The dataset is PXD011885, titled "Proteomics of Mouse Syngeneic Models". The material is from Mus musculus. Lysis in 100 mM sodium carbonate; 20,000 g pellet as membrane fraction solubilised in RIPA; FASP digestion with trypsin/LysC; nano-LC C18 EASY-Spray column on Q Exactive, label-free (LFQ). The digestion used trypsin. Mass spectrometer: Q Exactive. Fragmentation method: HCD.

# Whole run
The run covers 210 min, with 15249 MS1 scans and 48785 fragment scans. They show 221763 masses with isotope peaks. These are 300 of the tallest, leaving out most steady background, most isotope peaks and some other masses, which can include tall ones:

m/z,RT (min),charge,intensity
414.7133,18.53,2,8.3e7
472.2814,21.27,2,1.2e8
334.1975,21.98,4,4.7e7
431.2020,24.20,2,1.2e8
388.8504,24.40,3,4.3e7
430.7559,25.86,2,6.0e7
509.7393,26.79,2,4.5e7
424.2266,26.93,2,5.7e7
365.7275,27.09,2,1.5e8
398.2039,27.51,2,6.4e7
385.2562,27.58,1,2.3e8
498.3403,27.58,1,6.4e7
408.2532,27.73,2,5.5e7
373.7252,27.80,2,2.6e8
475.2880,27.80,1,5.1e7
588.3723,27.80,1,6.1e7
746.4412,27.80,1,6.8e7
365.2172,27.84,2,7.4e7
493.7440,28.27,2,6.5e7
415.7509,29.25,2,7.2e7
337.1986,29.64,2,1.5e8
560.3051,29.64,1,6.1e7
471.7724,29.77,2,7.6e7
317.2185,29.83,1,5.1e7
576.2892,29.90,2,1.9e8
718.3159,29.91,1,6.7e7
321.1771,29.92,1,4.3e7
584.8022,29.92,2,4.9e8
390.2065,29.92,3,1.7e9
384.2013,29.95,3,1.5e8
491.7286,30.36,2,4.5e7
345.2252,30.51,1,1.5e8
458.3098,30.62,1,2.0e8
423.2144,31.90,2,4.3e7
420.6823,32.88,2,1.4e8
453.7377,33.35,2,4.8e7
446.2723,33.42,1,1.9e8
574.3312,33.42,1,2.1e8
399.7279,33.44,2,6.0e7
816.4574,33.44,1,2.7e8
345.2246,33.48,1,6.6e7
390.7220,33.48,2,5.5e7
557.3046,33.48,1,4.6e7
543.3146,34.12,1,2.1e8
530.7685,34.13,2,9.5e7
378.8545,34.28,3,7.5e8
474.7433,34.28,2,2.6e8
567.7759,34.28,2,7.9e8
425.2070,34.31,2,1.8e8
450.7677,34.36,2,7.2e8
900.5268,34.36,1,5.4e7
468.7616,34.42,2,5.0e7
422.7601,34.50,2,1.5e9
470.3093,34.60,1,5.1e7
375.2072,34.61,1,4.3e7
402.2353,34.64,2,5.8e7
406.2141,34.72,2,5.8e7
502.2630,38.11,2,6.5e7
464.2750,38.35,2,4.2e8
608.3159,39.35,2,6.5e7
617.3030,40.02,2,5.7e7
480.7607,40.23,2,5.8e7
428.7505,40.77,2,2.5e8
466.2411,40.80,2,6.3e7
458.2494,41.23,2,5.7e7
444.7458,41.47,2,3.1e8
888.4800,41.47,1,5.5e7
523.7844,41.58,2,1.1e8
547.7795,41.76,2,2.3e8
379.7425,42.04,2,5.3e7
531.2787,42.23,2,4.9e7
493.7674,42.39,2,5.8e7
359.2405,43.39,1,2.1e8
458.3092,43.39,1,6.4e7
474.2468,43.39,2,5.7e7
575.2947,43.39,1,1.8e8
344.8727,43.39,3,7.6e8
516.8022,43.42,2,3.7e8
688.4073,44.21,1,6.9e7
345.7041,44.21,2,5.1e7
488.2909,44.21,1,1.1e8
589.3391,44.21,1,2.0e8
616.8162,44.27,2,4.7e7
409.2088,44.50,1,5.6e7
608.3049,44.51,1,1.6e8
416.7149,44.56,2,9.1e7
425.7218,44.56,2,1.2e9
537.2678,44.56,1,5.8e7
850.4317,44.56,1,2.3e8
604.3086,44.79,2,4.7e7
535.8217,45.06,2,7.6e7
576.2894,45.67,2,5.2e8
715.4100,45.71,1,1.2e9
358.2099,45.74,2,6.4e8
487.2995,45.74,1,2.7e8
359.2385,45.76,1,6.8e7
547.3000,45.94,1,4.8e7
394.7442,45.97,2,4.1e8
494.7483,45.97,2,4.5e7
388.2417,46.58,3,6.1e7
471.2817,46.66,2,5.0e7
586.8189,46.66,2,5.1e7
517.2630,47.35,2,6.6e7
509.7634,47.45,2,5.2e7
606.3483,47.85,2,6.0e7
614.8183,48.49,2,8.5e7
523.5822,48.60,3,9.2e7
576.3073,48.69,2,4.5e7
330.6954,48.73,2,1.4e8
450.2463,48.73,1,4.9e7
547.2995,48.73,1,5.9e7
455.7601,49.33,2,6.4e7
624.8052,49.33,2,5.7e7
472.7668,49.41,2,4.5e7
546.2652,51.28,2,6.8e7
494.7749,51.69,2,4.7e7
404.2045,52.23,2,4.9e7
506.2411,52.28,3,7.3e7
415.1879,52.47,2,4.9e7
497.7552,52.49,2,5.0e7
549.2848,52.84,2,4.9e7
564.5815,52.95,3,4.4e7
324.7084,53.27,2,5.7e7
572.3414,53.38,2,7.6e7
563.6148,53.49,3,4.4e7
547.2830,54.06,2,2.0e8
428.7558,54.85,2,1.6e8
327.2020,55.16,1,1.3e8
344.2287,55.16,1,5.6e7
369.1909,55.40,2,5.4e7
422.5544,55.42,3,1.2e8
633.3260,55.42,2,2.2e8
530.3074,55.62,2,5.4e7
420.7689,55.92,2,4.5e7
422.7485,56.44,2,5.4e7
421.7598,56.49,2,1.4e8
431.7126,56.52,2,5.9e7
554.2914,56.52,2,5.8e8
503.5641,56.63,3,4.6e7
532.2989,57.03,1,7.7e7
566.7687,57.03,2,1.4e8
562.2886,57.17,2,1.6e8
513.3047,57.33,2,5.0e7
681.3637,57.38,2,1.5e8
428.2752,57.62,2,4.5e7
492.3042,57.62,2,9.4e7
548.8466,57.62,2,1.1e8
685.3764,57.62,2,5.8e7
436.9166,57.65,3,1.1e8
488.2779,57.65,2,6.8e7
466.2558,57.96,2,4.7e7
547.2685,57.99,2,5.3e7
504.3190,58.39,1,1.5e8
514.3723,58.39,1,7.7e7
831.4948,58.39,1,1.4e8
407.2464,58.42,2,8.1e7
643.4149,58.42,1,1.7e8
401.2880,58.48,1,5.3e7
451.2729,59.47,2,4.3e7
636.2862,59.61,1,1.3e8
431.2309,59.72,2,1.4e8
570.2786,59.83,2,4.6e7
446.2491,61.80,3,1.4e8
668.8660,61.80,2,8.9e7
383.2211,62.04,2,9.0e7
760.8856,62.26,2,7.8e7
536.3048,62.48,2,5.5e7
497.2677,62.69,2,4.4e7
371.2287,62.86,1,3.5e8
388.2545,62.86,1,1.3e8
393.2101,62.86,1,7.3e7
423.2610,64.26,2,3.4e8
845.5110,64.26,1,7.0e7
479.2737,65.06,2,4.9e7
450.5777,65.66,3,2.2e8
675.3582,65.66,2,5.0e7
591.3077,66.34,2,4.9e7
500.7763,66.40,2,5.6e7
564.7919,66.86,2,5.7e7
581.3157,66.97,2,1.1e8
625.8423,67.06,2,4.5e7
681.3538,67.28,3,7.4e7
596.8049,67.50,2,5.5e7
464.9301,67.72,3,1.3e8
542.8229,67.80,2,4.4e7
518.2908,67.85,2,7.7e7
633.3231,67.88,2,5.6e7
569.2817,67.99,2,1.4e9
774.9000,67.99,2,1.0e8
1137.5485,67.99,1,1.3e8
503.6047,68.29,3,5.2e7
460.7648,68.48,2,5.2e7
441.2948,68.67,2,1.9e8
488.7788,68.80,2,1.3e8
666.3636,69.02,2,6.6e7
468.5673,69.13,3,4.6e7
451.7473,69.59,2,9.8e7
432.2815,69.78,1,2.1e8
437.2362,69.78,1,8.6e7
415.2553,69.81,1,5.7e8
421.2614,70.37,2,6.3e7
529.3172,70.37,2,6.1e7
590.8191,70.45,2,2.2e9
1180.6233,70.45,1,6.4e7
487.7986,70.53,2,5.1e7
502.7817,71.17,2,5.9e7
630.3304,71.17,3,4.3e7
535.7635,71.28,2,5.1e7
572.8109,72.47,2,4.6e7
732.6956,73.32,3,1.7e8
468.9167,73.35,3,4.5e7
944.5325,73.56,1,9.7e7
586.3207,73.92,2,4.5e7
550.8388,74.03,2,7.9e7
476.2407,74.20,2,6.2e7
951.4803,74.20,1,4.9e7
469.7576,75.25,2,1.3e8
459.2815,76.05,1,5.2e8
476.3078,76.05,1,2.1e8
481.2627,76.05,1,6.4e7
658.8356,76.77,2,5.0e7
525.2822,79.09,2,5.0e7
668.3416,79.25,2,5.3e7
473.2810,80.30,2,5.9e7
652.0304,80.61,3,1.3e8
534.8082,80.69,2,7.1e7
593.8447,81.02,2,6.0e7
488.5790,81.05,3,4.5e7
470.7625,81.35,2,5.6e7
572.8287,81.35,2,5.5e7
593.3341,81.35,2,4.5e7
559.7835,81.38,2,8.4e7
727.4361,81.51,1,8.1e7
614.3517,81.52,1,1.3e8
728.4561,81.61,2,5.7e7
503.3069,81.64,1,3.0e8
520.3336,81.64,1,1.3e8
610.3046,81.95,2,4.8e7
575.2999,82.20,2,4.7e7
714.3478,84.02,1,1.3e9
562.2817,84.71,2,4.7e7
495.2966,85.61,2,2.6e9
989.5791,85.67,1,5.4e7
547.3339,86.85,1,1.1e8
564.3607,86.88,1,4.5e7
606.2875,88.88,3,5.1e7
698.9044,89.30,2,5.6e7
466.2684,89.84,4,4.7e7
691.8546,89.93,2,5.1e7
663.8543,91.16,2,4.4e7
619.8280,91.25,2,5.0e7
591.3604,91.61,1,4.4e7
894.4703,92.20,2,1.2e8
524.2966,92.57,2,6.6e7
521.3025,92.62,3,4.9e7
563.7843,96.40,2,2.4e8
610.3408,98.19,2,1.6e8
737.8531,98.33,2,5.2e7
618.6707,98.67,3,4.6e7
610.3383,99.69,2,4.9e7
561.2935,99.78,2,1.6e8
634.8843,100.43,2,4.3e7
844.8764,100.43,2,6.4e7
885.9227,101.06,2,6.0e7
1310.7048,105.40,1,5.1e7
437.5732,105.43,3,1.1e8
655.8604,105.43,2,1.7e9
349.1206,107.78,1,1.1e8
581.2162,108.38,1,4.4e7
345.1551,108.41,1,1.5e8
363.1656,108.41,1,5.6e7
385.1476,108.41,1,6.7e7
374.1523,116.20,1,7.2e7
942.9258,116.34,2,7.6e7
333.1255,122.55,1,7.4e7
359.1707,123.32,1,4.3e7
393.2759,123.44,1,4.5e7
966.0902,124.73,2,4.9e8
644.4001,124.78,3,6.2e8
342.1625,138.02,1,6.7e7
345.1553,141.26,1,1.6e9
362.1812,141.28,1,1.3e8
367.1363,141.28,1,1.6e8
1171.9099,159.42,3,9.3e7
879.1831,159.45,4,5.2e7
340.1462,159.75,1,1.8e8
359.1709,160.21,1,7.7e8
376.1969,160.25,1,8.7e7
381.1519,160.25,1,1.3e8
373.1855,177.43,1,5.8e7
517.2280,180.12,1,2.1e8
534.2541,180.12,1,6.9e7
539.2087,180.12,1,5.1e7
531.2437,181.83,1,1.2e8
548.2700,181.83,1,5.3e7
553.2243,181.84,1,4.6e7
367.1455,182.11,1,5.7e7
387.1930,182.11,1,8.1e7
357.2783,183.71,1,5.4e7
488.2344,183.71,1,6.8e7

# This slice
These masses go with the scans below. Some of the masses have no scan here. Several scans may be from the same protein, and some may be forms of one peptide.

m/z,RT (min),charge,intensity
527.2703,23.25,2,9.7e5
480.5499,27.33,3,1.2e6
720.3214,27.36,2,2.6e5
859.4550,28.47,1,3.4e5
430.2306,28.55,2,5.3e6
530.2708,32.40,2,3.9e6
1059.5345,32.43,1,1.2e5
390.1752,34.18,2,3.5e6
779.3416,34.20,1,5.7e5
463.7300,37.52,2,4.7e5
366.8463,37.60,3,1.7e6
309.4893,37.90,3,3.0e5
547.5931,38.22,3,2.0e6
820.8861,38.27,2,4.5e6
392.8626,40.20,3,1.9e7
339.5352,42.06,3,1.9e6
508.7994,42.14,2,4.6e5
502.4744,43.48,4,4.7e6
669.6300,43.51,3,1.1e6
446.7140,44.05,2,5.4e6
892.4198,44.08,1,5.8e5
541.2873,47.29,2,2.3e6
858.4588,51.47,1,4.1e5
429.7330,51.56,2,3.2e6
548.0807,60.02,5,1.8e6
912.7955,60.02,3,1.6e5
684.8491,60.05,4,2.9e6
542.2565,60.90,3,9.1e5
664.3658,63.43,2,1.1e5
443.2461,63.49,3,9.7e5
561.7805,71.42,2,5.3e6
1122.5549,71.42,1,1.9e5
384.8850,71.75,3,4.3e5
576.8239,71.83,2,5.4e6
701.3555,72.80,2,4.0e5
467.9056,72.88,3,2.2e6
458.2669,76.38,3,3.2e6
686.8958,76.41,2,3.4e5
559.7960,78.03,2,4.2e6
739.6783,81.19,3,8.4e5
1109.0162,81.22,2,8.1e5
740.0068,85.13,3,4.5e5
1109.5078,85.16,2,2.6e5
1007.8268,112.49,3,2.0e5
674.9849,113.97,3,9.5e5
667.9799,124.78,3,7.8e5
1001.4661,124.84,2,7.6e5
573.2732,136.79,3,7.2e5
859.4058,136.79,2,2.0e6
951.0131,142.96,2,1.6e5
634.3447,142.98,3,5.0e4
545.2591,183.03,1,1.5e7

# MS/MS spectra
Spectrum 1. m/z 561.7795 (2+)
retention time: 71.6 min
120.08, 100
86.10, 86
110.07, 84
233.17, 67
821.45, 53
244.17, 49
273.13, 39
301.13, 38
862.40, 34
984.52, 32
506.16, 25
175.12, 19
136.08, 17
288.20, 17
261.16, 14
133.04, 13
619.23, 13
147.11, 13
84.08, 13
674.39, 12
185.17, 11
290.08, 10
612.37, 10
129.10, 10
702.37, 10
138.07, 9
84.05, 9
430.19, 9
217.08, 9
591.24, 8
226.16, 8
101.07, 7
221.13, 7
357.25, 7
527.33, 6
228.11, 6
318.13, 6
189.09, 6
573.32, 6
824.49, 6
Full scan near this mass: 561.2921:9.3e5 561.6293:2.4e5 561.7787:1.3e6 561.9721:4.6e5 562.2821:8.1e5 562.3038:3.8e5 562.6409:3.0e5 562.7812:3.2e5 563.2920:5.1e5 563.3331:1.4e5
Best candidate: FLC[+57.0215]ETDIPK [99%]
Ions assigned: y1 +K at 147.11 | y2 +P at 244.17 | y3 +I at 357.25 | y5 +TD at 573.32 | y6 +E at 702.37 | y7 +C[+57.0215] at 862.40 | b2 +FL at 261.16 | y1-H2O at 129.10 | y2-H2O at 226.16 | a2 at 233.17 | internal TD-CO at 189.09 | internal TD at 217.08 | internal C[+57.0215]E at 290.08 | internal C[+57.0215]ETD at 506.16 | E-H2O immonium at 84.05 | K-NH3 immonium at 84.08 | L/I immonium at 86.10 | F immonium at 120.08 | C(cam) immonium at 133.04

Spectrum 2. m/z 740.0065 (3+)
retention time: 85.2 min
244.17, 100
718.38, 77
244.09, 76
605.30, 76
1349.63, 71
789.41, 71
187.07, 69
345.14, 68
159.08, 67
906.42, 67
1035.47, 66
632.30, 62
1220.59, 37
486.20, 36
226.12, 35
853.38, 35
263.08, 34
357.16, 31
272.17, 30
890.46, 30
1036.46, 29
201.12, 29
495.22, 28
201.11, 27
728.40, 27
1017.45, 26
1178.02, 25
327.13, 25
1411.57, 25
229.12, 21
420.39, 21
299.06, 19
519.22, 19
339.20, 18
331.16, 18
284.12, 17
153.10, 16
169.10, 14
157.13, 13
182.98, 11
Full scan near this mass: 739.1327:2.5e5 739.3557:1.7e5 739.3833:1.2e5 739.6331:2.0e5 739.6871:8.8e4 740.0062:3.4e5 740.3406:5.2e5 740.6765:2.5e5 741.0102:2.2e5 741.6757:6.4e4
Best candidate: DAGTPAPMQEGN[+0.9840]GTTAIMETPK [95%]
Ions assigned: y2 +PK at 244.17 | y5 +MET at 605.30 | y6 +I at 718.38 | y7 +A at 789.41 | y8 +T at 890.46 | y12 at 1220.59 | y13 +E at 1349.63 | y16^2+ +PMQ at 853.38 | b2 +DA at 187.07 | b3 +G at 244.09 | b4 +T at 345.14 | y4-NH3^2+ at 229.12 | b4-H2O at 327.13 | b6-H2O at 495.22 | b15-H2O at 1411.57 | a2 at 159.08 | internal PA at 169.10 | internal PMQ at 357.16 | internal PMQE at 486.20

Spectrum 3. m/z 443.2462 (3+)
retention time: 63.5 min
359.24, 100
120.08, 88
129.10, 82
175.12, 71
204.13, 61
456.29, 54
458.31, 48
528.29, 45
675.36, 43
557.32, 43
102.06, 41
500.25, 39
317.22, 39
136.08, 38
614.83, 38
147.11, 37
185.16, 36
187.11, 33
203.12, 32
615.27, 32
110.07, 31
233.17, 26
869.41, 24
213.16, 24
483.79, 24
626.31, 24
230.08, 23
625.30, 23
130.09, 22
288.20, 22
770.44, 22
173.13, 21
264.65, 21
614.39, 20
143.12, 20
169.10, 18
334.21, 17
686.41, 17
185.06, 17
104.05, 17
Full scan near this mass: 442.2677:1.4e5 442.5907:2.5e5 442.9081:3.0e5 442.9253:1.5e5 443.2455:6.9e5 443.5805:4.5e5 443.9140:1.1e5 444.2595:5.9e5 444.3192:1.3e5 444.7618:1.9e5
Best candidate: VDVREDPSILGK [99%]
Ions assigned: y1 +K at 147.11 | y2 +G at 204.13 | y3 +L at 317.22 | y6 +PSI at 614.39 | y10^2+ at 557.32 | y11^2+ +D at 614.83 | y1-H2O at 129.10 | y1-NH3 at 130.09 | a2 at 187.11 | internal DVRE at 500.25 | E immonium at 102.06

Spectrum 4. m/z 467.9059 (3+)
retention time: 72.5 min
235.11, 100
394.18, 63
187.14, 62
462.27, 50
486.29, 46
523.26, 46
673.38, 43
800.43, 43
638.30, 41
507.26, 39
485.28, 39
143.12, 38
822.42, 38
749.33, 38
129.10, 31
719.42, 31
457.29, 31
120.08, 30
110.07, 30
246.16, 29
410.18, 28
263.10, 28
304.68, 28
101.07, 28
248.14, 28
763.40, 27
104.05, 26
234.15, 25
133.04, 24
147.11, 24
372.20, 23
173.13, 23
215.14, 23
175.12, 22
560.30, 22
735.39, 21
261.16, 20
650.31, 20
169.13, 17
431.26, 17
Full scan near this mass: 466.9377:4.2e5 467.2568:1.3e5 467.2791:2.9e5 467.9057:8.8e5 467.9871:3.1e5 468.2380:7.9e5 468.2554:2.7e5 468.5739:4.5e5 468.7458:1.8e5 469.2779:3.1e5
Best candidate: SQHGILQMIC[+57.0215]SK [99%]
Ions assigned: y1 +K at 147.11 | y2 +S at 234.15 | y3 +C[+57.0215] at 394.18 | y4 +I at 507.26 | y5 +M at 638.30 | b4 at 410.18 | b5 +I at 523.26 | y1-H2O at 129.10 | y6-NH3 at 749.33 | Q immonium at 101.07 | M immonium at 104.05 | H immonium at 110.07 | C(cam) immonium at 133.04

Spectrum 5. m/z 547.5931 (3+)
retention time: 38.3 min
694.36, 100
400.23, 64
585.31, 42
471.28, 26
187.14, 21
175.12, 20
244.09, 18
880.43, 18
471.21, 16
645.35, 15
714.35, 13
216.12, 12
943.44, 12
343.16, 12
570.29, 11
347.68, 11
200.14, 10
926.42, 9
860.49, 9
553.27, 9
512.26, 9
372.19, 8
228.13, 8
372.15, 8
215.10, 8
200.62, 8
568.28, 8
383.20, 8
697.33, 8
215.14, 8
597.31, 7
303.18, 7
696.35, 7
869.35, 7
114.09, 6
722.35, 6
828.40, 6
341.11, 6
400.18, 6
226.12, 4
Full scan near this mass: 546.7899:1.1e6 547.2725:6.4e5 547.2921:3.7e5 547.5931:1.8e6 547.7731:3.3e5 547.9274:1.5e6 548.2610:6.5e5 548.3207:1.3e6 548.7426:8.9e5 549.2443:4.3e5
Best candidate: VDQQVQDNENAPQR [99%]
Ions assigned: y1 +R at 175.12 | y2 +Q at 303.18 | y3 +P at 400.23 | y3^2+ at 200.62 | y5 +NA at 585.31 | y6 +E at 714.35 | y7 +N at 828.40 | b2 +VD at 215.10 | b3 +Q at 343.16 | b5 +QV at 570.29 | y3-NH3 at 383.20 | y5-NH3 at 568.28 | y6-NH3 at 697.33 | b5-NH3 at 553.27 | internal QV-CO at 200.14 | internal PQ at 226.12 | internal QV at 228.13 | internal DQ at 244.09 | internal DQQ at 372.15

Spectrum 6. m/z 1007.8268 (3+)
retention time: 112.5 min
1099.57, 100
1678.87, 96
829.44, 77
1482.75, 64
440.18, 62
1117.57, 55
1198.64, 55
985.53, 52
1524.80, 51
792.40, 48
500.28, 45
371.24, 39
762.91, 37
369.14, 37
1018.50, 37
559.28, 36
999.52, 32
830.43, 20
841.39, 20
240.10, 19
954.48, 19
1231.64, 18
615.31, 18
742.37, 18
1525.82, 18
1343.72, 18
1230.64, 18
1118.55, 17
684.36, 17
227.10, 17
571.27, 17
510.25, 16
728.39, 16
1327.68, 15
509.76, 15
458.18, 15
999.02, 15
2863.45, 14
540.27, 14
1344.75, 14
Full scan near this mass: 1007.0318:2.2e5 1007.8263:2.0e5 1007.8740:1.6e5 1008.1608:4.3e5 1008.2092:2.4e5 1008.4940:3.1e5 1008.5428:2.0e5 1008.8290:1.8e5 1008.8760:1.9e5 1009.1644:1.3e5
Best candidate: EQEAILYNFSSTNPTQVNGVTIDEPVR [90%]
Ions assigned: y3 +PVR at 371.24 | y4 +E at 500.28 | y5 +D at 615.31 | y6 +I at 728.39 | y7 +T at 829.44 | y9 +GV at 985.53 | y10 +N at 1099.57 | y11 +V at 1198.64 | y14 +PTQ at 1524.80 | y14^2+ at 762.91 | b4 at 458.18 | b5 +I at 571.27 | b6 +L at 684.36 | b2-H2O at 240.10 | b3-H2O at 369.14 | b4-H2O at 440.18 | internal EP at 227.10 | internal PTQVN at 540.27

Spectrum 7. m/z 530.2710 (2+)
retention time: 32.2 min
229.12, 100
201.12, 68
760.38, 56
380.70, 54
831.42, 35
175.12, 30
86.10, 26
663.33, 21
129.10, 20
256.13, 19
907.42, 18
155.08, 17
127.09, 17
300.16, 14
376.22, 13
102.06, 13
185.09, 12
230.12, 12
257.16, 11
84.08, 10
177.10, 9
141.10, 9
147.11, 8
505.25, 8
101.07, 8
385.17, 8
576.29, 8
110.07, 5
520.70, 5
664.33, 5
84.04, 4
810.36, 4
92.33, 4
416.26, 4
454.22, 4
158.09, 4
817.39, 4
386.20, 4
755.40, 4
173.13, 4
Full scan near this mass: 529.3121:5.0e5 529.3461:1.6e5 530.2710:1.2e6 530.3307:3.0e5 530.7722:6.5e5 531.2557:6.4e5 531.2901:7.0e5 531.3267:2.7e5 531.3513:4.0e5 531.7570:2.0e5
Best candidate: VEAPSAETQK [99%]
Ions assigned: y1 +K at 147.11 | y3 +TQ at 376.22 | y4 +E at 505.25 | y5 +A at 576.29 | y6 +S at 663.33 | y7 +P at 760.38 | y7^2+ at 380.70 | y8 +A at 831.42 | b2 +VE at 229.12 | b3 +A at 300.16 | y1-H2O at 129.10 | y2-H2O at 257.16 | a2 at 201.12 | internal PS at 185.09 | internal APS at 256.13 | internal EAPS at 385.17 | E-H2O immonium at 84.04 | K-NH3 immonium at 84.08 | Q immonium at 101.07 | E immonium at 102.06

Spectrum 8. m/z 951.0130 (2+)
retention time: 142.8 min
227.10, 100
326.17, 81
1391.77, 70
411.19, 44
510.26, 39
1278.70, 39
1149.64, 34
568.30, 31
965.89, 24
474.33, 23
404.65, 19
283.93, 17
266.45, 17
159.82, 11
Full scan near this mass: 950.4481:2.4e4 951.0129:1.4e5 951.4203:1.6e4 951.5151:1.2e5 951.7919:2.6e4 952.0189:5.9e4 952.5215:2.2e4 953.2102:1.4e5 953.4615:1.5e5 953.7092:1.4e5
Best candidate: [+42.0106]-AAPEVLESDVSSSITLLK [90%]
Ions assigned: y4 at 474.33 | y11 at 1149.64 | y12 +E at 1278.70 | y13 +L at 1391.77 | b4 at 411.19 | b5 +V at 510.26 | internal PE at 227.10 | internal PEVLE at 568.30

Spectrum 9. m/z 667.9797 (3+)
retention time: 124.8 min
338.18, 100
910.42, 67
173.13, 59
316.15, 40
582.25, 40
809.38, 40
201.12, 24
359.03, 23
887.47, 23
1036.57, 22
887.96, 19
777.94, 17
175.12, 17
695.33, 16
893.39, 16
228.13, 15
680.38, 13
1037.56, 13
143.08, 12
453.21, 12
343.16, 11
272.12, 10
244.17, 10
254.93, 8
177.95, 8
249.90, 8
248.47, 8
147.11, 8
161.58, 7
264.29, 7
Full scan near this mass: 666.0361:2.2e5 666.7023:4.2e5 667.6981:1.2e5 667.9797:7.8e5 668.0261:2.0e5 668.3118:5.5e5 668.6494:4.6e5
Best candidate: SLDLFNC[+57.0215]EITNLEDYR [99%]
Ions assigned: y1 +R at 175.12 | y2 +Y at 338.18 | y3 +D at 453.21 | y4 +E at 582.25 | y5 +L at 695.33 | y6 +N at 809.38 | y7 +T at 910.42 | b2 +SL at 201.12 | b3 +D at 316.15 | y7-NH3 at 893.39 | a2 at 173.13 | internal NL at 228.13

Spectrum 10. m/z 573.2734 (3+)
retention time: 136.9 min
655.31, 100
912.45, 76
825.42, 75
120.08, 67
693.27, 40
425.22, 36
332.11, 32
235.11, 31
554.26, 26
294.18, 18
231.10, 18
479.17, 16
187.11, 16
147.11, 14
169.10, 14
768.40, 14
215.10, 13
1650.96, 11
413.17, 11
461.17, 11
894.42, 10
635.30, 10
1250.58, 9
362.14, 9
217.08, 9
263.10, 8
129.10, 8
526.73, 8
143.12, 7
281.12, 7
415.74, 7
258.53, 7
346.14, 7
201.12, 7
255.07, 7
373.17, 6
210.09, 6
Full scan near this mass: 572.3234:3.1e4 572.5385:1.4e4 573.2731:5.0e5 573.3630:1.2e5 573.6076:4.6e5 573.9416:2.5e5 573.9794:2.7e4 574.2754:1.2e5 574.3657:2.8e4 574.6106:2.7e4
Best candidate: VDFSEDLSGLTEMFK [99%]
Ions assigned: y1 +K at 147.11 | y2 +F at 294.18 | y3 +M at 425.22 | y4 +E at 554.26 | y5 +T at 655.31 | y6 +L at 768.40 | y7 +G at 825.42 | y8 +S at 912.45 | y11^2+ +EDL at 635.30 | b2 +VD at 215.10 | b6 at 693.27 | y1-H2O at 129.10 | a2 at 187.11 | internal LS at 201.12 | internal SE at 217.08 | internal TE at 231.10 | internal FS at 235.11 | internal DF at 263.10 | internal SED at 332.11 | internal TEM at 362.14 | internal DLSG at 373.17 | internal DFSE at 479.17 | F immonium at 120.08

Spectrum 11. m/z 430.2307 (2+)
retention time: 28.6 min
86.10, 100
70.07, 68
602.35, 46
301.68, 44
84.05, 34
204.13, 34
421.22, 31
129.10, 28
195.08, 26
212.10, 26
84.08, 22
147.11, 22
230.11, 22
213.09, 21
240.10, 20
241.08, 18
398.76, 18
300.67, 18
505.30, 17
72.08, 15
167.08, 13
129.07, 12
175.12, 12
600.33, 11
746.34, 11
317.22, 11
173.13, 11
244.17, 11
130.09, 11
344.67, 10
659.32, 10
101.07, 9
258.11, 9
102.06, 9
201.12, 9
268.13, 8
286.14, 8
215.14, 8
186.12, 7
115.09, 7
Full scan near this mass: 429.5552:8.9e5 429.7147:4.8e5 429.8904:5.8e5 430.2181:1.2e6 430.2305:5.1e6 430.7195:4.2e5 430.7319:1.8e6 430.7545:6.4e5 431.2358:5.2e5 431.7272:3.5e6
Best candidate: QEPSTLGK [99%]
Ions assigned: y1 +K at 147.11 | y2 +G at 204.13 | y3 +L at 317.22 | y5 +ST at 505.30 | y6 +P at 602.35 | y6^2+ at 301.68 | b2 +QE at 258.11 | y1-H2O at 129.10 | y1-NH3 at 130.09 | y2-H2O at 186.12 | y4-NH3^2+ at 201.12 | b2-H2O at 240.10 | b2-NH3 at 241.08 | a1 at 101.07 | a2 at 230.11 | p-H2O^2+ at 421.22 | internal TL at 215.14 | internal PST-H2O at 268.13 | internal PST at 286.14 | P immonium at 70.07 | E-H2O immonium at 84.05 | K-NH3 immonium at 84.08 | L/I immonium at 86.10 | E immonium at 102.06

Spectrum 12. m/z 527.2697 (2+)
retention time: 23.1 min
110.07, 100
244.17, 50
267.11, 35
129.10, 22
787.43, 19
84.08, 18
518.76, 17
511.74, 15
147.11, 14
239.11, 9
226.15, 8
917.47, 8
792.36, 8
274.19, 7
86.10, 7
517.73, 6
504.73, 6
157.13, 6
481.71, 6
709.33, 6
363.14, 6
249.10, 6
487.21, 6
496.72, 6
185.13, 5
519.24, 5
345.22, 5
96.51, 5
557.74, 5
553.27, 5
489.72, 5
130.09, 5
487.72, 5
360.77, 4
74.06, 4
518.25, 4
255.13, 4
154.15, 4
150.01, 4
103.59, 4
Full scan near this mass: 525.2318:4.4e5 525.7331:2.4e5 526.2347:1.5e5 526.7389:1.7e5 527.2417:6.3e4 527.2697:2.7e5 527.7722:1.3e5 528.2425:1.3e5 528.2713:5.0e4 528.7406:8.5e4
Best candidate: HENTVQTPK [99%]
Ions assigned: y1 +K at 147.11 | y2 +P at 244.17 | y3 +T at 345.22 | y7 at 787.43 | b2 +HE at 267.11 | b6 at 709.33 | y1-H2O at 129.10 | y1-NH3 at 130.09 | y2-H2O at 226.15 | b2-H2O at 249.10 | b3-H2O at 363.14 | b7-H2O at 792.36 | a2 at 239.11 | p-NH3^2+ at 518.76 | T immonium at 74.06 | K-NH3 immonium at 84.08 | H immonium at 110.07

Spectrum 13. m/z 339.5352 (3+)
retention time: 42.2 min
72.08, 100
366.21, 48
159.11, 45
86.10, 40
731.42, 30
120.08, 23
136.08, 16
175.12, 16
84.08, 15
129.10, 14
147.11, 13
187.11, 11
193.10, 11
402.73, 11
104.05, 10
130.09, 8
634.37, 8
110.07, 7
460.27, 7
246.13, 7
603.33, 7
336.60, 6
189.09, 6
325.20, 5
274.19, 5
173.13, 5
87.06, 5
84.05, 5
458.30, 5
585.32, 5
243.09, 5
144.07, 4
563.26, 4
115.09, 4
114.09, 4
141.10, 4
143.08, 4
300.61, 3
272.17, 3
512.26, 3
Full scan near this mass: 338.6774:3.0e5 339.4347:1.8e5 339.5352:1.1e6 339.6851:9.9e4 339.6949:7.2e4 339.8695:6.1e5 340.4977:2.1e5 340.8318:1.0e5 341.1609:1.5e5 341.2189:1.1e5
Best candidate: VSVPARPYK [99%]
Ions assigned: y1 +K at 147.11 | y5 at 634.37 | y6 +P at 731.42 | y6^2+ at 366.21 | b2 +VS at 187.11 | y1-H2O at 129.10 | y1-NH3 at 130.09 | a2 at 159.11 | internal PAR at 325.20 | internal PARPY at 585.32 | V immonium at 72.08 | K-NH3 immonium at 84.08 | Y immonium at 136.08

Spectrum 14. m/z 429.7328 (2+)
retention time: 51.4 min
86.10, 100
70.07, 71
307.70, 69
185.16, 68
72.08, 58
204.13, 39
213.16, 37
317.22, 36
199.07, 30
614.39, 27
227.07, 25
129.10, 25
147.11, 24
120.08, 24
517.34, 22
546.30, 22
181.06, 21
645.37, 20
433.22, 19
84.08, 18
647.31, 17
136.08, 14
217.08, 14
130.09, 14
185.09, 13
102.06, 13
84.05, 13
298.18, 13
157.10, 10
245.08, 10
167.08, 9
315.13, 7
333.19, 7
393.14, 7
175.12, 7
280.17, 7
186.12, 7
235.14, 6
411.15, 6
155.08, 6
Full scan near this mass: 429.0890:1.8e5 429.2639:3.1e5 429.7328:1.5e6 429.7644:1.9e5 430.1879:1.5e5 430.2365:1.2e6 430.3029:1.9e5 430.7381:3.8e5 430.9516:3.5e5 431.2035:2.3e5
Relative to scan 3, the neutral mass is about 469.27 Da lighter. The peaks in common include scan 3's y1, y2, y3 and y6.
Best candidate: EDPSILGK [99%]
Ions assigned: y1 +K at 147.11 | y2 +G at 204.13 | y3 +L at 317.22 | y5 +SI at 517.34 | y6 +P at 614.39 | y6^2+ at 307.70 | b2 +ED at 245.08 | y1-H2O at 129.10 | y1-NH3 at 130.09 | y2-H2O at 186.12 | b2-H2O at 227.07 | b4-H2O at 411.15 | a1 at 102.06 | a2 at 217.08 | internal PS-CO at 157.10 | internal PS-H2O at 167.08 | internal PS at 185.09 | internal PSI-H2O at 280.17 | internal PSI at 298.18 | P immonium at 70.07 | E-H2O immonium at 84.05 | K-NH3 immonium at 84.08 | L/I immonium at 86.10

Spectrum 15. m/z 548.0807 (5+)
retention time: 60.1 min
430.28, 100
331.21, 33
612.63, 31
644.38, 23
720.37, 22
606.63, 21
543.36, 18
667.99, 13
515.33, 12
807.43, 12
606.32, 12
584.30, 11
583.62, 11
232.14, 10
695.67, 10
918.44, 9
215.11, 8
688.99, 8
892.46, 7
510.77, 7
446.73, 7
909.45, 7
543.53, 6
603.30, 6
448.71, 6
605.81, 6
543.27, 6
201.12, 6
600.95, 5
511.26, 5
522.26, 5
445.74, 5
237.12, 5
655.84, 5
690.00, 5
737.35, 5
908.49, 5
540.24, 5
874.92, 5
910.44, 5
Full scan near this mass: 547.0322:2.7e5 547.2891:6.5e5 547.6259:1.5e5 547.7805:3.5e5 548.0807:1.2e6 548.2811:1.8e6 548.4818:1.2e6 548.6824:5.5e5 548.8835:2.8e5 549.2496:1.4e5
Best candidate: KPTSNLHNQFTTGHANSPC[+57.0215]TIVVGR [90%]
Ions assigned: y2 +GR at 232.14 | y3 +V at 331.21 | y4 +V at 430.28 | y5 +I at 543.36 | y12^2+ at 655.84 | b8 at 892.46 | b8^2+ at 446.73 | b9^2+ +Q at 510.77 | b10^2+ +F at 584.30 | b16^2+ at 874.92 | b16^3+ at 583.62 | b17^2+ +S at 918.44 | b17^3+ at 612.63 | y2-NH3 at 215.11 | y10-NH3^2+ at 543.27 | b5-NH3 at 511.26 | b17-H2O^2+ at 909.45

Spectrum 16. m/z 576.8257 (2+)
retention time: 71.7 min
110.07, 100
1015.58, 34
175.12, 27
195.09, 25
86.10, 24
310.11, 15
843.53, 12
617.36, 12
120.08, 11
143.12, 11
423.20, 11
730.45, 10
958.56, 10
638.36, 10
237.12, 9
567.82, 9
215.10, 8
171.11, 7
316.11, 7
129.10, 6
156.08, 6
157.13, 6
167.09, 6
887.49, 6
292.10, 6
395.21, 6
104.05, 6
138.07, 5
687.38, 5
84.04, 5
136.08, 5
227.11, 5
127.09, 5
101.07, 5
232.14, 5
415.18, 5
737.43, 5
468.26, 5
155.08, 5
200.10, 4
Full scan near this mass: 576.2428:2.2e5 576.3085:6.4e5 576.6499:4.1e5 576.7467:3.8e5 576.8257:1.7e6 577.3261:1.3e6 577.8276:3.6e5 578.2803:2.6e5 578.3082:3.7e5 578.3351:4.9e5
Best candidate: HGDIITIIDR [99%]
Ions assigned: y1 +R at 175.12 | y5 at 617.36 | y6 +I at 730.45 | y7 +I at 843.53 | y8 +D at 958.56 | y9 +G at 1015.58 | b2 +HG at 195.09 | b3 +D at 310.11 | b4 +I at 423.20 | b3-H2O at 292.10 | a2 at 167.09 | a4 at 395.21 | p-H2O^2+ at 567.82 | L/I immonium at 86.10 | H immonium at 110.07

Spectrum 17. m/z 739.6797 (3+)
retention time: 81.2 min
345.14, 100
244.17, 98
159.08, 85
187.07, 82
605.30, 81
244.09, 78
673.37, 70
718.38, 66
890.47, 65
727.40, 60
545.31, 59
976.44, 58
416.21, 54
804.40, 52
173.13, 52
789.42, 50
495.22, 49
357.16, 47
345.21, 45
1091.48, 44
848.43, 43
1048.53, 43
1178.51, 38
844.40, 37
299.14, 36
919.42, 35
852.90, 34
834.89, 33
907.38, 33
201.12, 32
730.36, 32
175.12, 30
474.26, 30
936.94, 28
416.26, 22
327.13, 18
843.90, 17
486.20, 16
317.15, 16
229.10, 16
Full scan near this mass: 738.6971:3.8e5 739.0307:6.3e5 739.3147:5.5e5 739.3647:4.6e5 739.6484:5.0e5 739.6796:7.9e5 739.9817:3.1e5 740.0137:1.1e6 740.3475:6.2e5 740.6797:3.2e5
Against scan 2, the neutral mass is about 0.98 Da lighter. Shared peaks include scan 2's b2, b3, b4, y2, y5, y6 and y7. Moved by the same mass, divided by the ion's charge: scan 2's y16^2+ to 852.90.
Best candidate: DAGTPAPMQEGNGTTAIMETPK [99%]
Ions assigned: y2 +PK at 244.17 | y3 +T at 345.21 | y4 +E at 474.26 | y5 +M at 605.30 | y6 +I at 718.38 | y7 +A at 789.42 | y10 +GTT at 1048.53 | y16^2+ at 852.90 | y18^2+ +PA at 936.94 | b2 +DA at 187.07 | b3 +G at 244.09 | b4 +T at 345.14 | y16-H2O^2+ at 843.90 | b4-H2O at 327.13 | b6-H2O at 495.22 | a2 at 159.08 | a4 at 317.15 | internal PM at 229.10 | internal PMQ at 357.16 | internal PMQE at 486.20

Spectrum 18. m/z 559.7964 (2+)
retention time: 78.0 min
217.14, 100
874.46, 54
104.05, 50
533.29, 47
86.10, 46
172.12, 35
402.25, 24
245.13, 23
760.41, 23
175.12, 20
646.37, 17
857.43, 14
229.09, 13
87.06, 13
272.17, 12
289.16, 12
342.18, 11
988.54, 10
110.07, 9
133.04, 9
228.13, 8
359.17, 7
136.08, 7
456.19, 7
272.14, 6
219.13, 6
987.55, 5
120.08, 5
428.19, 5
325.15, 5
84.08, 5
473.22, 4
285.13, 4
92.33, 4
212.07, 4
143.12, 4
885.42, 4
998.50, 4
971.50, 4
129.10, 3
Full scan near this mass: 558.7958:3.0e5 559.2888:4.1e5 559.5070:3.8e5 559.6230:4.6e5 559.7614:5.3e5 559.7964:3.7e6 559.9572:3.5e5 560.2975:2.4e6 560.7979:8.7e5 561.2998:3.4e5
Best candidate: MLNNLMLNR [99%]
Ions assigned: y1 +R at 175.12 | y2 +N at 289.16 | y3 +L at 402.25 | y4 +M at 533.29 | y5 +L at 646.37 | y6 +N at 760.41 | y7 +N at 874.46 | y8 +L at 987.55 | b2 +ML at 245.13 | b3 +N at 359.17 | b4 +N at 473.22 | y2-NH3 at 272.14 | y7-NH3 at 857.43 | b4-NH3 at 456.19 | a2 at 217.14 | internal LN at 228.13 | internal NN at 229.09 | internal LNN at 342.18 | L/I immonium at 86.10 | N immonium at 87.06 | M immonium at 104.05

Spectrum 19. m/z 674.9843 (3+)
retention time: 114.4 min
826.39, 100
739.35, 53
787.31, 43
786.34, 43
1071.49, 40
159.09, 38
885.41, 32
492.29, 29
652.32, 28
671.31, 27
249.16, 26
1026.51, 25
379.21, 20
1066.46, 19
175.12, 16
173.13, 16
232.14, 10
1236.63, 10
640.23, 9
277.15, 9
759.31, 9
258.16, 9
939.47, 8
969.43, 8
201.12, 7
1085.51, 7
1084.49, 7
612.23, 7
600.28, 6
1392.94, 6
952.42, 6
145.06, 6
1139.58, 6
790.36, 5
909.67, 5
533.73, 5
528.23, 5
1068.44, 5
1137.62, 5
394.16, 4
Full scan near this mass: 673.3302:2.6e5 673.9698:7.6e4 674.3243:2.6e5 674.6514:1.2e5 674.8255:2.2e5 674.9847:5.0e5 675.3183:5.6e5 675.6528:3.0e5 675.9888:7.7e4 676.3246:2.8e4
Best candidate: SGDDGAHFPLSLSSC[+57.0215]LFGR [99%]
Ions assigned: y1 +R at 175.12 | y2 +G at 232.14 | y3 +F at 379.21 | y4 +L at 492.29 | y5 +C[+57.0215] at 652.32 | y6 +S at 739.35 | y7 +S at 826.39 | y8 +L at 939.47 | y9 +S at 1026.51 | y10 +L at 1139.58 | y11 +P at 1236.63 | b2 +SG at 145.06 | b7 at 640.23 | b8 +F at 787.31 | b8^2+ at 394.16 | b11 +PLS at 1084.49 | b11-H2O at 1066.46 | b11-H2O^2+ at 533.73 | a7 at 612.23 | a8 at 759.31 | internal LS-CO at 173.13 | internal LS at 201.12

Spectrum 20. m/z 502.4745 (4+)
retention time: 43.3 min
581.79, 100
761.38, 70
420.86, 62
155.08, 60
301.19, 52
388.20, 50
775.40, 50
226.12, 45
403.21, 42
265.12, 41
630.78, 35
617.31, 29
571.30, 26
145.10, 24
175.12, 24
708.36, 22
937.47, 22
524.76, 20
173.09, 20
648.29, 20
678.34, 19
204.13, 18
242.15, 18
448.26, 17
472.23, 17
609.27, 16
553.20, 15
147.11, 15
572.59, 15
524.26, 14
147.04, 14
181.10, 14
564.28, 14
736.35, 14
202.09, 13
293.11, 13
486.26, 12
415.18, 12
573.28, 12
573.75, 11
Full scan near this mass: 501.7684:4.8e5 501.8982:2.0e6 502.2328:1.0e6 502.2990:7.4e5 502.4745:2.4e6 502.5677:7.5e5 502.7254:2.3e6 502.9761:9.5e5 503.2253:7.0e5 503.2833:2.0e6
Best candidate: YEDGNHEDGSKPTEFPGK [90%]
Ions assigned: y1 +K at 147.11 | y2 +G at 204.13 | y3 +P at 301.19 | y4 +F at 448.26 | y6 +TE at 678.34 | y7 +P at 775.40 | y7^2+ at 388.20 | y11^2+ at 581.79 | b2 +YE at 293.11 | y11-NH3^2+ at 573.28 | a2 at 265.12

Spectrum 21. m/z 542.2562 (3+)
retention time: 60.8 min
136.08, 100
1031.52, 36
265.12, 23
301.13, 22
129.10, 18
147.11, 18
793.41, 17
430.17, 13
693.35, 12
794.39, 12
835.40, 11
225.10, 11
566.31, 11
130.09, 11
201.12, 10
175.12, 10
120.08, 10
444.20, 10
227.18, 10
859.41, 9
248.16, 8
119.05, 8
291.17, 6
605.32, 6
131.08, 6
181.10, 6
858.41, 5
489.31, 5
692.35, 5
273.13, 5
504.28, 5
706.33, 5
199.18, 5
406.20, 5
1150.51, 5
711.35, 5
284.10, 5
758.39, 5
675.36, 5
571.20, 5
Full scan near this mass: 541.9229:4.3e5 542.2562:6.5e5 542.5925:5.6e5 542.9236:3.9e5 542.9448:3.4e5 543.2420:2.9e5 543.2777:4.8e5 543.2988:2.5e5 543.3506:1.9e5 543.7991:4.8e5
Best candidate: QSENEMLTSTVNGSK [90%]
Ions assigned: y1 +K at 147.11 | y3 +GS at 291.17 | y5 +VN at 504.28 | y6 +T at 605.32 | y7 +S at 692.35 | y8 +T at 793.41 | y1-H2O at 129.10 | y1-NH3 at 130.09 | b5-NH3 at 571.20

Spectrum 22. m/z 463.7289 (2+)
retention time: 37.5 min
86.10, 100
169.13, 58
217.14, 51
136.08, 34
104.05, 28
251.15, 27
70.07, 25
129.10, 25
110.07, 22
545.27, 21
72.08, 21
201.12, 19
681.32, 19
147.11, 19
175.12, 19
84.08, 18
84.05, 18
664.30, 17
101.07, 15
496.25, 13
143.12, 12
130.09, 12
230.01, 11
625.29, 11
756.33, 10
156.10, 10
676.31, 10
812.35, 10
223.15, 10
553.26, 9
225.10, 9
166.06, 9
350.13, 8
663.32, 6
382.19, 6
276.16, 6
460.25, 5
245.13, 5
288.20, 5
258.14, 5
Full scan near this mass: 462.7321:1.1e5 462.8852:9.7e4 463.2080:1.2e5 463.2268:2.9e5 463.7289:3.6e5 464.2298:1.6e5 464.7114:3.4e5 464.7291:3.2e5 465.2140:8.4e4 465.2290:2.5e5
Best candidate: LMQNYEK via the M+1 peak [90%]
Ions assigned: y1 +K at 147.11 | y2 +E at 276.16 | y4 +NY at 553.26 | y5 +Q at 681.32 | y6 +M at 812.35 | b2 +LM at 245.13 | y1-H2O at 129.10 | y1-NH3 at 130.09 | y2-H2O at 258.14 | y5-H2O at 663.32 | y5-NH3 at 664.30 | a2 at 217.14 | E-H2O immonium at 84.05 | K-NH3 immonium at 84.08 | L/I immonium at 86.10 | Q immonium at 101.07 | M immonium at 104.05 | Y immonium at 136.08

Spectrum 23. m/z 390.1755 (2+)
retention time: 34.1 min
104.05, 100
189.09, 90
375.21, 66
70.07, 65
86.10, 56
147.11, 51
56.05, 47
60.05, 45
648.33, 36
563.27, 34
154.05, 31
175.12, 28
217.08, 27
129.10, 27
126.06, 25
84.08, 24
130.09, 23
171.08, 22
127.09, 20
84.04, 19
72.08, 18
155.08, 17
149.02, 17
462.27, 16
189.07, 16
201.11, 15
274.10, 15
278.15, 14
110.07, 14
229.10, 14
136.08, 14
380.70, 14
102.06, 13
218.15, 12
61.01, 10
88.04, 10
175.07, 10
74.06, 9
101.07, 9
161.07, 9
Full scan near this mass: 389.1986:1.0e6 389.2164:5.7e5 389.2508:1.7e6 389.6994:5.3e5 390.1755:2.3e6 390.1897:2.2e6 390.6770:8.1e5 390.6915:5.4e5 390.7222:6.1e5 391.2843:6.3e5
Best candidate: SEGMPMK [95%]
Ions assigned: y1 +K at 147.11 | y2 +M at 278.15 | y3 +P at 375.21 | y5 +GM at 563.27 | b2 +SE at 217.08 | b3 +G at 274.10 | y1-H2O at 129.10 | y1-NH3 at 130.09 | a1 at 60.05 | a2 at 189.09 | internal GM-CO at 161.07 | internal GM at 189.07 | internal MP-CO at 201.11 | internal MP at 229.10 | P immonium at 70.07 | E-H2O immonium at 84.04 | K-NH3 immonium at 84.08 | E immonium at 102.06 | M immonium at 104.05

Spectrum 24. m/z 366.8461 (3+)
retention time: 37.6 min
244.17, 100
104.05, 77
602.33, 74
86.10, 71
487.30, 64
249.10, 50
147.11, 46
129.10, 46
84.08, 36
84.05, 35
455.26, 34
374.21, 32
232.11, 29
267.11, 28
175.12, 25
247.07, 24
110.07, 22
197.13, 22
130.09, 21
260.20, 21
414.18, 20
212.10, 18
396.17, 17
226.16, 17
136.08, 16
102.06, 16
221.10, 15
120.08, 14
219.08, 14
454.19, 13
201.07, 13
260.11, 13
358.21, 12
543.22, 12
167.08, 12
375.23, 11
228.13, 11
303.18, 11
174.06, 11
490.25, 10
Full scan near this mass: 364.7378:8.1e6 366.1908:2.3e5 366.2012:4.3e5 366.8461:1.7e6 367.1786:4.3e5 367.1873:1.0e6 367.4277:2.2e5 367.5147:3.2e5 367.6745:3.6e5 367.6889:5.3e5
Best candidate: EHFETPNPK [99%]
Ions assigned: y1 +K at 147.11 | y2 +P at 244.17 | y3 +N at 358.21 | y4 +P at 455.26 | y4^2+ at 228.13 | b2 +EH at 267.11 | b3 +F at 414.18 | b4 +E at 543.22 | y1-H2O at 129.10 | y1-NH3 at 130.09 | y2-H2O at 226.16 | b2-H2O at 249.10 | b3-H2O at 396.17 | a1 at 102.06 | E-H2O immonium at 84.05 | K-NH3 immonium at 84.08 | H immonium at 110.07 | F immonium at 120.08

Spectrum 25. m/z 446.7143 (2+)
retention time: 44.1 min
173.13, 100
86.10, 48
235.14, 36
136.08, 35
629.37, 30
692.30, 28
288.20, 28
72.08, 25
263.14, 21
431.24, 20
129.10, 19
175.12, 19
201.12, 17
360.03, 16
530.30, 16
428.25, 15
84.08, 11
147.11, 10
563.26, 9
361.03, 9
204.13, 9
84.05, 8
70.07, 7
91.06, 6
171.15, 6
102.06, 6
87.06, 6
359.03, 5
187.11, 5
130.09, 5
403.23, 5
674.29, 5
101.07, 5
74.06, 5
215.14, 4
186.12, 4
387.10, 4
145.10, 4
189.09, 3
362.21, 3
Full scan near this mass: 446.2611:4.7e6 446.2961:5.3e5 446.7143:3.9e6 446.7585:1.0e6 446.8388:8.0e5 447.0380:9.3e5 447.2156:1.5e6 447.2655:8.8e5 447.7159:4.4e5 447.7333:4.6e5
Best candidate: SIEC[+57.0215]DIR [99%]
Ions assigned: y1 +R at 175.12 | y2 +I at 288.20 | y3 +D at 403.23 | y4 +C[+57.0215] at 563.26 | y5 +E at 692.30 | b2 +SI at 201.12 | y5-H2O at 674.29 | a2 at 173.13 | E-H2O immonium at 84.05 | L/I immonium at 86.10 | E immonium at 102.06
Probable second peptide in the scan: YVVVGAQR [z=2] - b2 at 263.14 | b3 at 362.21 | y4 at 431.24 | y5 at 530.30 | y6 at 629.37

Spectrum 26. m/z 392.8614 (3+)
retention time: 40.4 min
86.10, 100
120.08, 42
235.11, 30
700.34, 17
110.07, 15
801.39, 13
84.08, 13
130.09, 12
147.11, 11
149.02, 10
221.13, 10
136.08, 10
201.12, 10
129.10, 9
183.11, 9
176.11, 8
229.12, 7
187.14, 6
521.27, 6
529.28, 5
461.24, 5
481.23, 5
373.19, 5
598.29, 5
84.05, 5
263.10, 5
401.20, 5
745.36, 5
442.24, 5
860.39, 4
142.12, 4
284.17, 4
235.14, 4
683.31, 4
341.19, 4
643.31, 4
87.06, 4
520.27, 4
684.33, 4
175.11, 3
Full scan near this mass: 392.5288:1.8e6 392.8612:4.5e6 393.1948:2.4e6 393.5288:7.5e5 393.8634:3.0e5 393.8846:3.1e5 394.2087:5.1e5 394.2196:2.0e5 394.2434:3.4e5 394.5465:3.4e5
Best candidate: LDFTGNSTGHK [99%]
Ions assigned: y1 +K at 147.11 | y2 +H at 284.17 | y3 +G at 341.19 | y4 +T at 442.24 | y5 +S at 529.28 | y6 +N at 643.31 | y7 +G at 700.34 | y8 +T at 801.39 | y8^2+ at 401.20 | b2 +LD at 229.12 | y1-H2O at 129.10 | y1-NH3 at 130.09 | y7-NH3 at 683.31 | a2 at 201.12 | internal DF-CO at 235.11 | internal DF at 263.10 | K-NH3 immonium at 84.08 | L/I immonium at 86.10 | N immonium at 87.06 | H immonium at 110.07 | F immonium at 120.08
Probable second peptide in the scan: LTTDFHNAEK [z=3] - y4 at 461.24 | y5 at 598.29 | y6 at 745.36 | y7 at 860.39

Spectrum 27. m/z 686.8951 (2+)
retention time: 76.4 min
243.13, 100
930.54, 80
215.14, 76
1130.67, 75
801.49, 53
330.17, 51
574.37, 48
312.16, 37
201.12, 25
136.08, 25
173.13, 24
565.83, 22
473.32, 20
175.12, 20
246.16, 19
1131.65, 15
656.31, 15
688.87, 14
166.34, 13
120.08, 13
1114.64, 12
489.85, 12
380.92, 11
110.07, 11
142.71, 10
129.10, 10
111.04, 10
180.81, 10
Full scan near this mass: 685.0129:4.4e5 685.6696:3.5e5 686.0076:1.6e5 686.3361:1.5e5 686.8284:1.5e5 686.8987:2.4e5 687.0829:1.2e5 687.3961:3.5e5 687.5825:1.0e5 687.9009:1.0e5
Best candidate: LESIENLTGLRK [99%]
Ions assigned: y4 at 473.32 | y5 +T at 574.37 | y7 +NL at 801.49 | y8 +E at 930.54 | y10^2+ +SI at 565.83 | b2 +LE at 243.13 | b3 +S at 330.17 | y1-H2O at 129.10 | b3-H2O at 312.16 | a2 at 215.14 | internal SI-CO at 173.13 | internal SI at 201.12

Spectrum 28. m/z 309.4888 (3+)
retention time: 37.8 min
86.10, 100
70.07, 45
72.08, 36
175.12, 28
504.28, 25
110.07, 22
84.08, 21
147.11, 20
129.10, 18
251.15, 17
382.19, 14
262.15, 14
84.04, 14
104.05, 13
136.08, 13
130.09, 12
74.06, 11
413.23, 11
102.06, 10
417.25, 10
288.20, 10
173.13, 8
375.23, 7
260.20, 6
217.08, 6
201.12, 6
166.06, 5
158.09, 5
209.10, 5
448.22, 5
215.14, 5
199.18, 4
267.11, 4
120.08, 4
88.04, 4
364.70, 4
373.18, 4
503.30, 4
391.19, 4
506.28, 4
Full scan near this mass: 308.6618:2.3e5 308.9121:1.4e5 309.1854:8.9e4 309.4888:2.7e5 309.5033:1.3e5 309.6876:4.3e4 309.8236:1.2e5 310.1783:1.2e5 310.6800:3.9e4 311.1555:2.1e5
Best candidate: IHMPGESR [99%]
Ions assigned: y1 +R at 175.12 | y2 +S at 262.15 | y3 +E at 391.19 | y4 +G at 448.22 | b2 +IH at 251.15 | b3 +M at 382.19 | y1-NH3 at 158.09 | y3-H2O at 373.18 | internal ES at 217.08 | P immonium at 70.07 | E-H2O immonium at 84.04 | L/I immonium at 86.10 | E immonium at 102.06 | M immonium at 104.05 | H immonium at 110.07

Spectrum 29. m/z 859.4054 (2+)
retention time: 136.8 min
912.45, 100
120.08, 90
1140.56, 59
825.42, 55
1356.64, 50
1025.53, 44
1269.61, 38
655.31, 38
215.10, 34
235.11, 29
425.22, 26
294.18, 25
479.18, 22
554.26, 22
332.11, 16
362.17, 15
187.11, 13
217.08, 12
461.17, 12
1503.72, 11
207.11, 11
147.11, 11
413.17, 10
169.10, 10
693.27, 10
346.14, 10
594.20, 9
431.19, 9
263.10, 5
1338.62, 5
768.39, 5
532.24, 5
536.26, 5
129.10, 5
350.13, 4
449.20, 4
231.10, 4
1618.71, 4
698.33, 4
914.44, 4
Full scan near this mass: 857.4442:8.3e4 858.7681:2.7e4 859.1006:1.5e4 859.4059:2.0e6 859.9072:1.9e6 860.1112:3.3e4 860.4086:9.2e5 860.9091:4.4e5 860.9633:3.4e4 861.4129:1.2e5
Same neutral mass as scan 10, in a different charge state and at about the same time. Shared peaks include scan 10's y1, y2, y3, y4, y5, y6, y7 and y8.
Best candidate: VDFSEDLSGLTEMFK [99%]
Ions assigned: y1 +K at 147.11 | y2 +F at 294.18 | y3 +M at 425.22 | y4 +E at 554.26 | y5 +T at 655.31 | y6 +L at 768.39 | y7 +G at 825.42 | y8 +S at 912.45 | y9 +L at 1025.53 | y10 +D at 1140.56 | y11 +E at 1269.61 | y12 +S at 1356.64 | y13 +F at 1503.72 | y14 +D at 1618.71 | b2 +VD at 215.10 | b3 +F at 362.17 | b4 +S at 449.20 | b6 +ED at 693.27 | y1-H2O at 129.10 | y4-H2O at 536.26 | y12-H2O at 1338.62 | b4-H2O at 431.19 | a2 at 187.11 | internal FS-CO at 207.11 | internal SE at 217.08 | internal TE at 231.10 | internal FS at 235.11 | internal DF at 263.10 | internal SED at 332.11 | internal DFS at 350.13 | internal DFSE at 479.18 | F immonium at 120.08

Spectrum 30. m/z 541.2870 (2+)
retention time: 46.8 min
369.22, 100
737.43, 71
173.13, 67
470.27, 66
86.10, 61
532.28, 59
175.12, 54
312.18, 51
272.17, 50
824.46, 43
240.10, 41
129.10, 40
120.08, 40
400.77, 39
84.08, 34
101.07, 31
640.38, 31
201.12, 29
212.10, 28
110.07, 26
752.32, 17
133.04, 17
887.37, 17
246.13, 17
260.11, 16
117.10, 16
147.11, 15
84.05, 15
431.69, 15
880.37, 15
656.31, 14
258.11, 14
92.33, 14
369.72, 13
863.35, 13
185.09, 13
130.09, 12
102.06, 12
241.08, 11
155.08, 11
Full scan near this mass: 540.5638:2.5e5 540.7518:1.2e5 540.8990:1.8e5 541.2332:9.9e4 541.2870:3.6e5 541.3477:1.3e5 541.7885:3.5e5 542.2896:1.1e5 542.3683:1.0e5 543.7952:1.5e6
Best candidate: QESPGITPPR [99%]
Ions assigned: y1 +R at 175.12 | y2 +P at 272.17 | y3 +P at 369.22 | y4 +T at 470.27 | y6 +GI at 640.38 | y7 +P at 737.43 | y8 +S at 824.46 | b2 +QE at 258.11 | y6-NH3^2+ at 312.18 | b2-H2O at 240.10 | b2-NH3 at 241.08 | a1 at 101.07 | p-H2O^2+ at 532.28 | internal PG at 155.08 | internal SP at 185.09 | E-H2O immonium at 84.05 | L/I immonium at 86.10 | E immonium at 102.06

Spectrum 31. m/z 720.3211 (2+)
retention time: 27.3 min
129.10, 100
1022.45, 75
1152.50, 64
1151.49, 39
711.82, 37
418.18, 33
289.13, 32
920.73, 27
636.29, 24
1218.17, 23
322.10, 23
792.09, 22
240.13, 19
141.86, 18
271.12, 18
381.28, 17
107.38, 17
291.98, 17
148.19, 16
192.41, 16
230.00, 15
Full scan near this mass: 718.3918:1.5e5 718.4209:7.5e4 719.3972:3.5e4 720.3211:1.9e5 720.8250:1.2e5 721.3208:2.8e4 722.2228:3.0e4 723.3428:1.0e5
Best candidate: C[+57.0215]KESGELSEGSEK [90%]
Ions assigned: y6 at 636.29 | y10 at 1022.45 | y11 +E at 1151.49 | b2 +C[+57.0215]K at 289.13 | b3 +E at 418.18 | y1-H2O at 129.10 | b2-H2O at 271.12 | p-NH3^2+ at 711.82

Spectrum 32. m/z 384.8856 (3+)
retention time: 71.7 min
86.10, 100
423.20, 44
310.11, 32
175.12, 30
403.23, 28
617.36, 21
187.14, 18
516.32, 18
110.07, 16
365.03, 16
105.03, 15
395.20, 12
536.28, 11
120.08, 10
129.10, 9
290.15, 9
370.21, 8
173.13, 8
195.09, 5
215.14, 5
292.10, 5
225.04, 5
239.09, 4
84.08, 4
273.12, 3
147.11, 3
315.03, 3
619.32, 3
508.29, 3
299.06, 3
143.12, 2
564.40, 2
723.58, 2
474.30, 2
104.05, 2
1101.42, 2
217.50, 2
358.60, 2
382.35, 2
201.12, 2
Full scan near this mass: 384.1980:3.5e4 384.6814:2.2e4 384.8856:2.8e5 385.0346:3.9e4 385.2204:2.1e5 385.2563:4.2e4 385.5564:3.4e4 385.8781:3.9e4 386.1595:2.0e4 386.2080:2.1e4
Same neutral mass as scan 16, at another charge and at about the same time. The peaks in common include scan 16's b2, b3, b4, y1 and y5.
Best candidate: HGDIITIIDR [99%]
Ions assigned: y1 +R at 175.12 | y2 +D at 290.15 | y3 +I at 403.23 | y4 +I at 516.32 | y5 +T at 617.36 | b2 +HG at 195.09 | b3 +D at 310.11 | b4 +I at 423.20 | b5 +I at 536.28 | y2-NH3 at 273.12 | b3-H2O at 292.10 | b6-H2O at 619.32 | a4 at 395.20 | a5 at 508.29 | internal IT-CO at 187.14 | internal IT at 215.14 | L/I immonium at 86.10 | H immonium at 110.07

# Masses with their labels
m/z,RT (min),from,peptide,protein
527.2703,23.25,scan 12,HENTVQTPK,Mki67
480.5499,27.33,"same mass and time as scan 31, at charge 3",C[+57.0215]KESGELSEGSEK,Mki67
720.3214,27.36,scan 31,C[+57.0215]KESGELSEGSEK,Mki67
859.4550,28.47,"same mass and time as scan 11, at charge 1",QEPSTLGK,Mki67
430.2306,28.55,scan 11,QEPSTLGK,Mki67
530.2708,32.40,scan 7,VEAPSAETQK,Mki67
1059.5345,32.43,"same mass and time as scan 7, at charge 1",VEAPSAETQK,Mki67
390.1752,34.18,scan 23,SEGMPMK,Mki67
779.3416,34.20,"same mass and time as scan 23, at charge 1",SEGMPMK,Mki67
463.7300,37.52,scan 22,LMQNYEK via the M+1 peak,-
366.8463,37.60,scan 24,EHFETPNPK,Mki67
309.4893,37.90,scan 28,IHMPGESR,Mki67
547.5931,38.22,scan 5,VDQQVQDNENAPQR,Mki67
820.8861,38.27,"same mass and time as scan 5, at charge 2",VDQQVQDNENAPQR,Mki67
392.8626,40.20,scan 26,LDFTGNSTGHK,Mki67
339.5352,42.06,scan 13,VSVPARPYK,Mki67
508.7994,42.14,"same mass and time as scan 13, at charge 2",VSVPARPYK,Mki67
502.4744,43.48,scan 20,YEDGNHEDGSKPTEFPGK,Mki67
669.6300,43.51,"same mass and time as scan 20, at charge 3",YEDGNHEDGSKPTEFPGK,Mki67
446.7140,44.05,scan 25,SIEC[+57.0215]DIR,Mki67
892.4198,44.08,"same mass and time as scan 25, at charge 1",SIEC[+57.0215]DIR,Mki67
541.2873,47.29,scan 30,QESPGITPPR,Mki67
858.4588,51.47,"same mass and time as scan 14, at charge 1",EDPSILGK,Mki67
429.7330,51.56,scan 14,EDPSILGK,Mki67
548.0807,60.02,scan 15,KPTSNLHNQFTTGHANSPC[+57.0215]TIVVGR,Mki67
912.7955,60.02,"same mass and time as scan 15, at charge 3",KPTSNLHNQFTTGHANSPC[+57.0215]TIVVGR,Mki67
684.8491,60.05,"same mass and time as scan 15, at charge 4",KPTSNLHNQFTTGHANSPC[+57.0215]TIVVGR,Mki67
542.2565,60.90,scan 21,QSENEMLTSTVNGSK,Mki67
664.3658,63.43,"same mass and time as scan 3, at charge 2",VDVREDPSILGK,Mki67
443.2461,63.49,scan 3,VDVREDPSILGK,Mki67
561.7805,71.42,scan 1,FLC[+57.0215]ETDIPK,Mki67
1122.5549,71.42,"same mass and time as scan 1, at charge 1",FLC[+57.0215]ETDIPK,Mki67
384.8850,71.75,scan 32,HGDIITIIDR,Mki67
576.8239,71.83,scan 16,HGDIITIIDR,Mki67
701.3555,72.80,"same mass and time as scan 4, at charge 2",SQHGILQMIC[+57.0215]SK,Mki67
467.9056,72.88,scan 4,SQHGILQMIC[+57.0215]SK,Mki67
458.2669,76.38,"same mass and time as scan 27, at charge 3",LESIENLTGLRK,Mki67
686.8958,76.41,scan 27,LESIENLTGLRK,Mki67
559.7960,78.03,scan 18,MLNNLMLNR,Mki67
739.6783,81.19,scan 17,DAGTPAPMQEGNGTTAIMETPK,Mki67
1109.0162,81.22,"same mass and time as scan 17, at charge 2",DAGTPAPMQEGNGTTAIMETPK,Mki67
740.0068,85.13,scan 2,DAGTPAPMQEGN[+0.9840]GTTAIMETPK,Mki67
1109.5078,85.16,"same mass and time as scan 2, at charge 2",DAGTPAPMQEGN[+0.9840]GTTAIMETPK,Mki67
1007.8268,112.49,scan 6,EQEAILYNFSSTNPTQVNGVTIDEPVR,Mki67
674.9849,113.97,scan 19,SGDDGAHFPLSLSSC[+57.0215]LFGR,Mki67
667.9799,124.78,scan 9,SLDLFNC[+57.0215]EITNLEDYR,Anp32e
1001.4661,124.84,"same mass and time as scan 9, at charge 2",SLDLFNC[+57.0215]EITNLEDYR,Anp32e
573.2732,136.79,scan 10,VDFSEDLSGLTEMFK,Mki67
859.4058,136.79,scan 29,VDFSEDLSGLTEMFK,Mki67
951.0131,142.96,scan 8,[+42.0106]-AAPEVLESDVSSSITLLK,Ngdn
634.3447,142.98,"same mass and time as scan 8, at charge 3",[+42.0106]-AAPEVLESDVSSSITLLK,Ngdn
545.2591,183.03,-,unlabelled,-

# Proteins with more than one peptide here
- Scans 1, 2, 3, 4, 5, 6, 7, 10, 11, 12, 13, 14, 15, 16, 17, 18, 19, 20, 21, 23, 24, 25, 26, 27, 28, 29, 30, 31 and 32: 26 peptides of Proliferation marker protein Ki-67 (Mki67, E9PVX6). These scans cover residues 13-38, 55-81, 84-93, 97-114, 392-401, 456-462, 521-530, 547-555, 574-585, 637-661, 667-684, 686-700, 777-785, 854-880, 977-985, 1036-1043, 1061-1075, 1141-1148, 1276-1297, 1300-1310, 1378-1389 and 1421-1432 of its 3177 residues.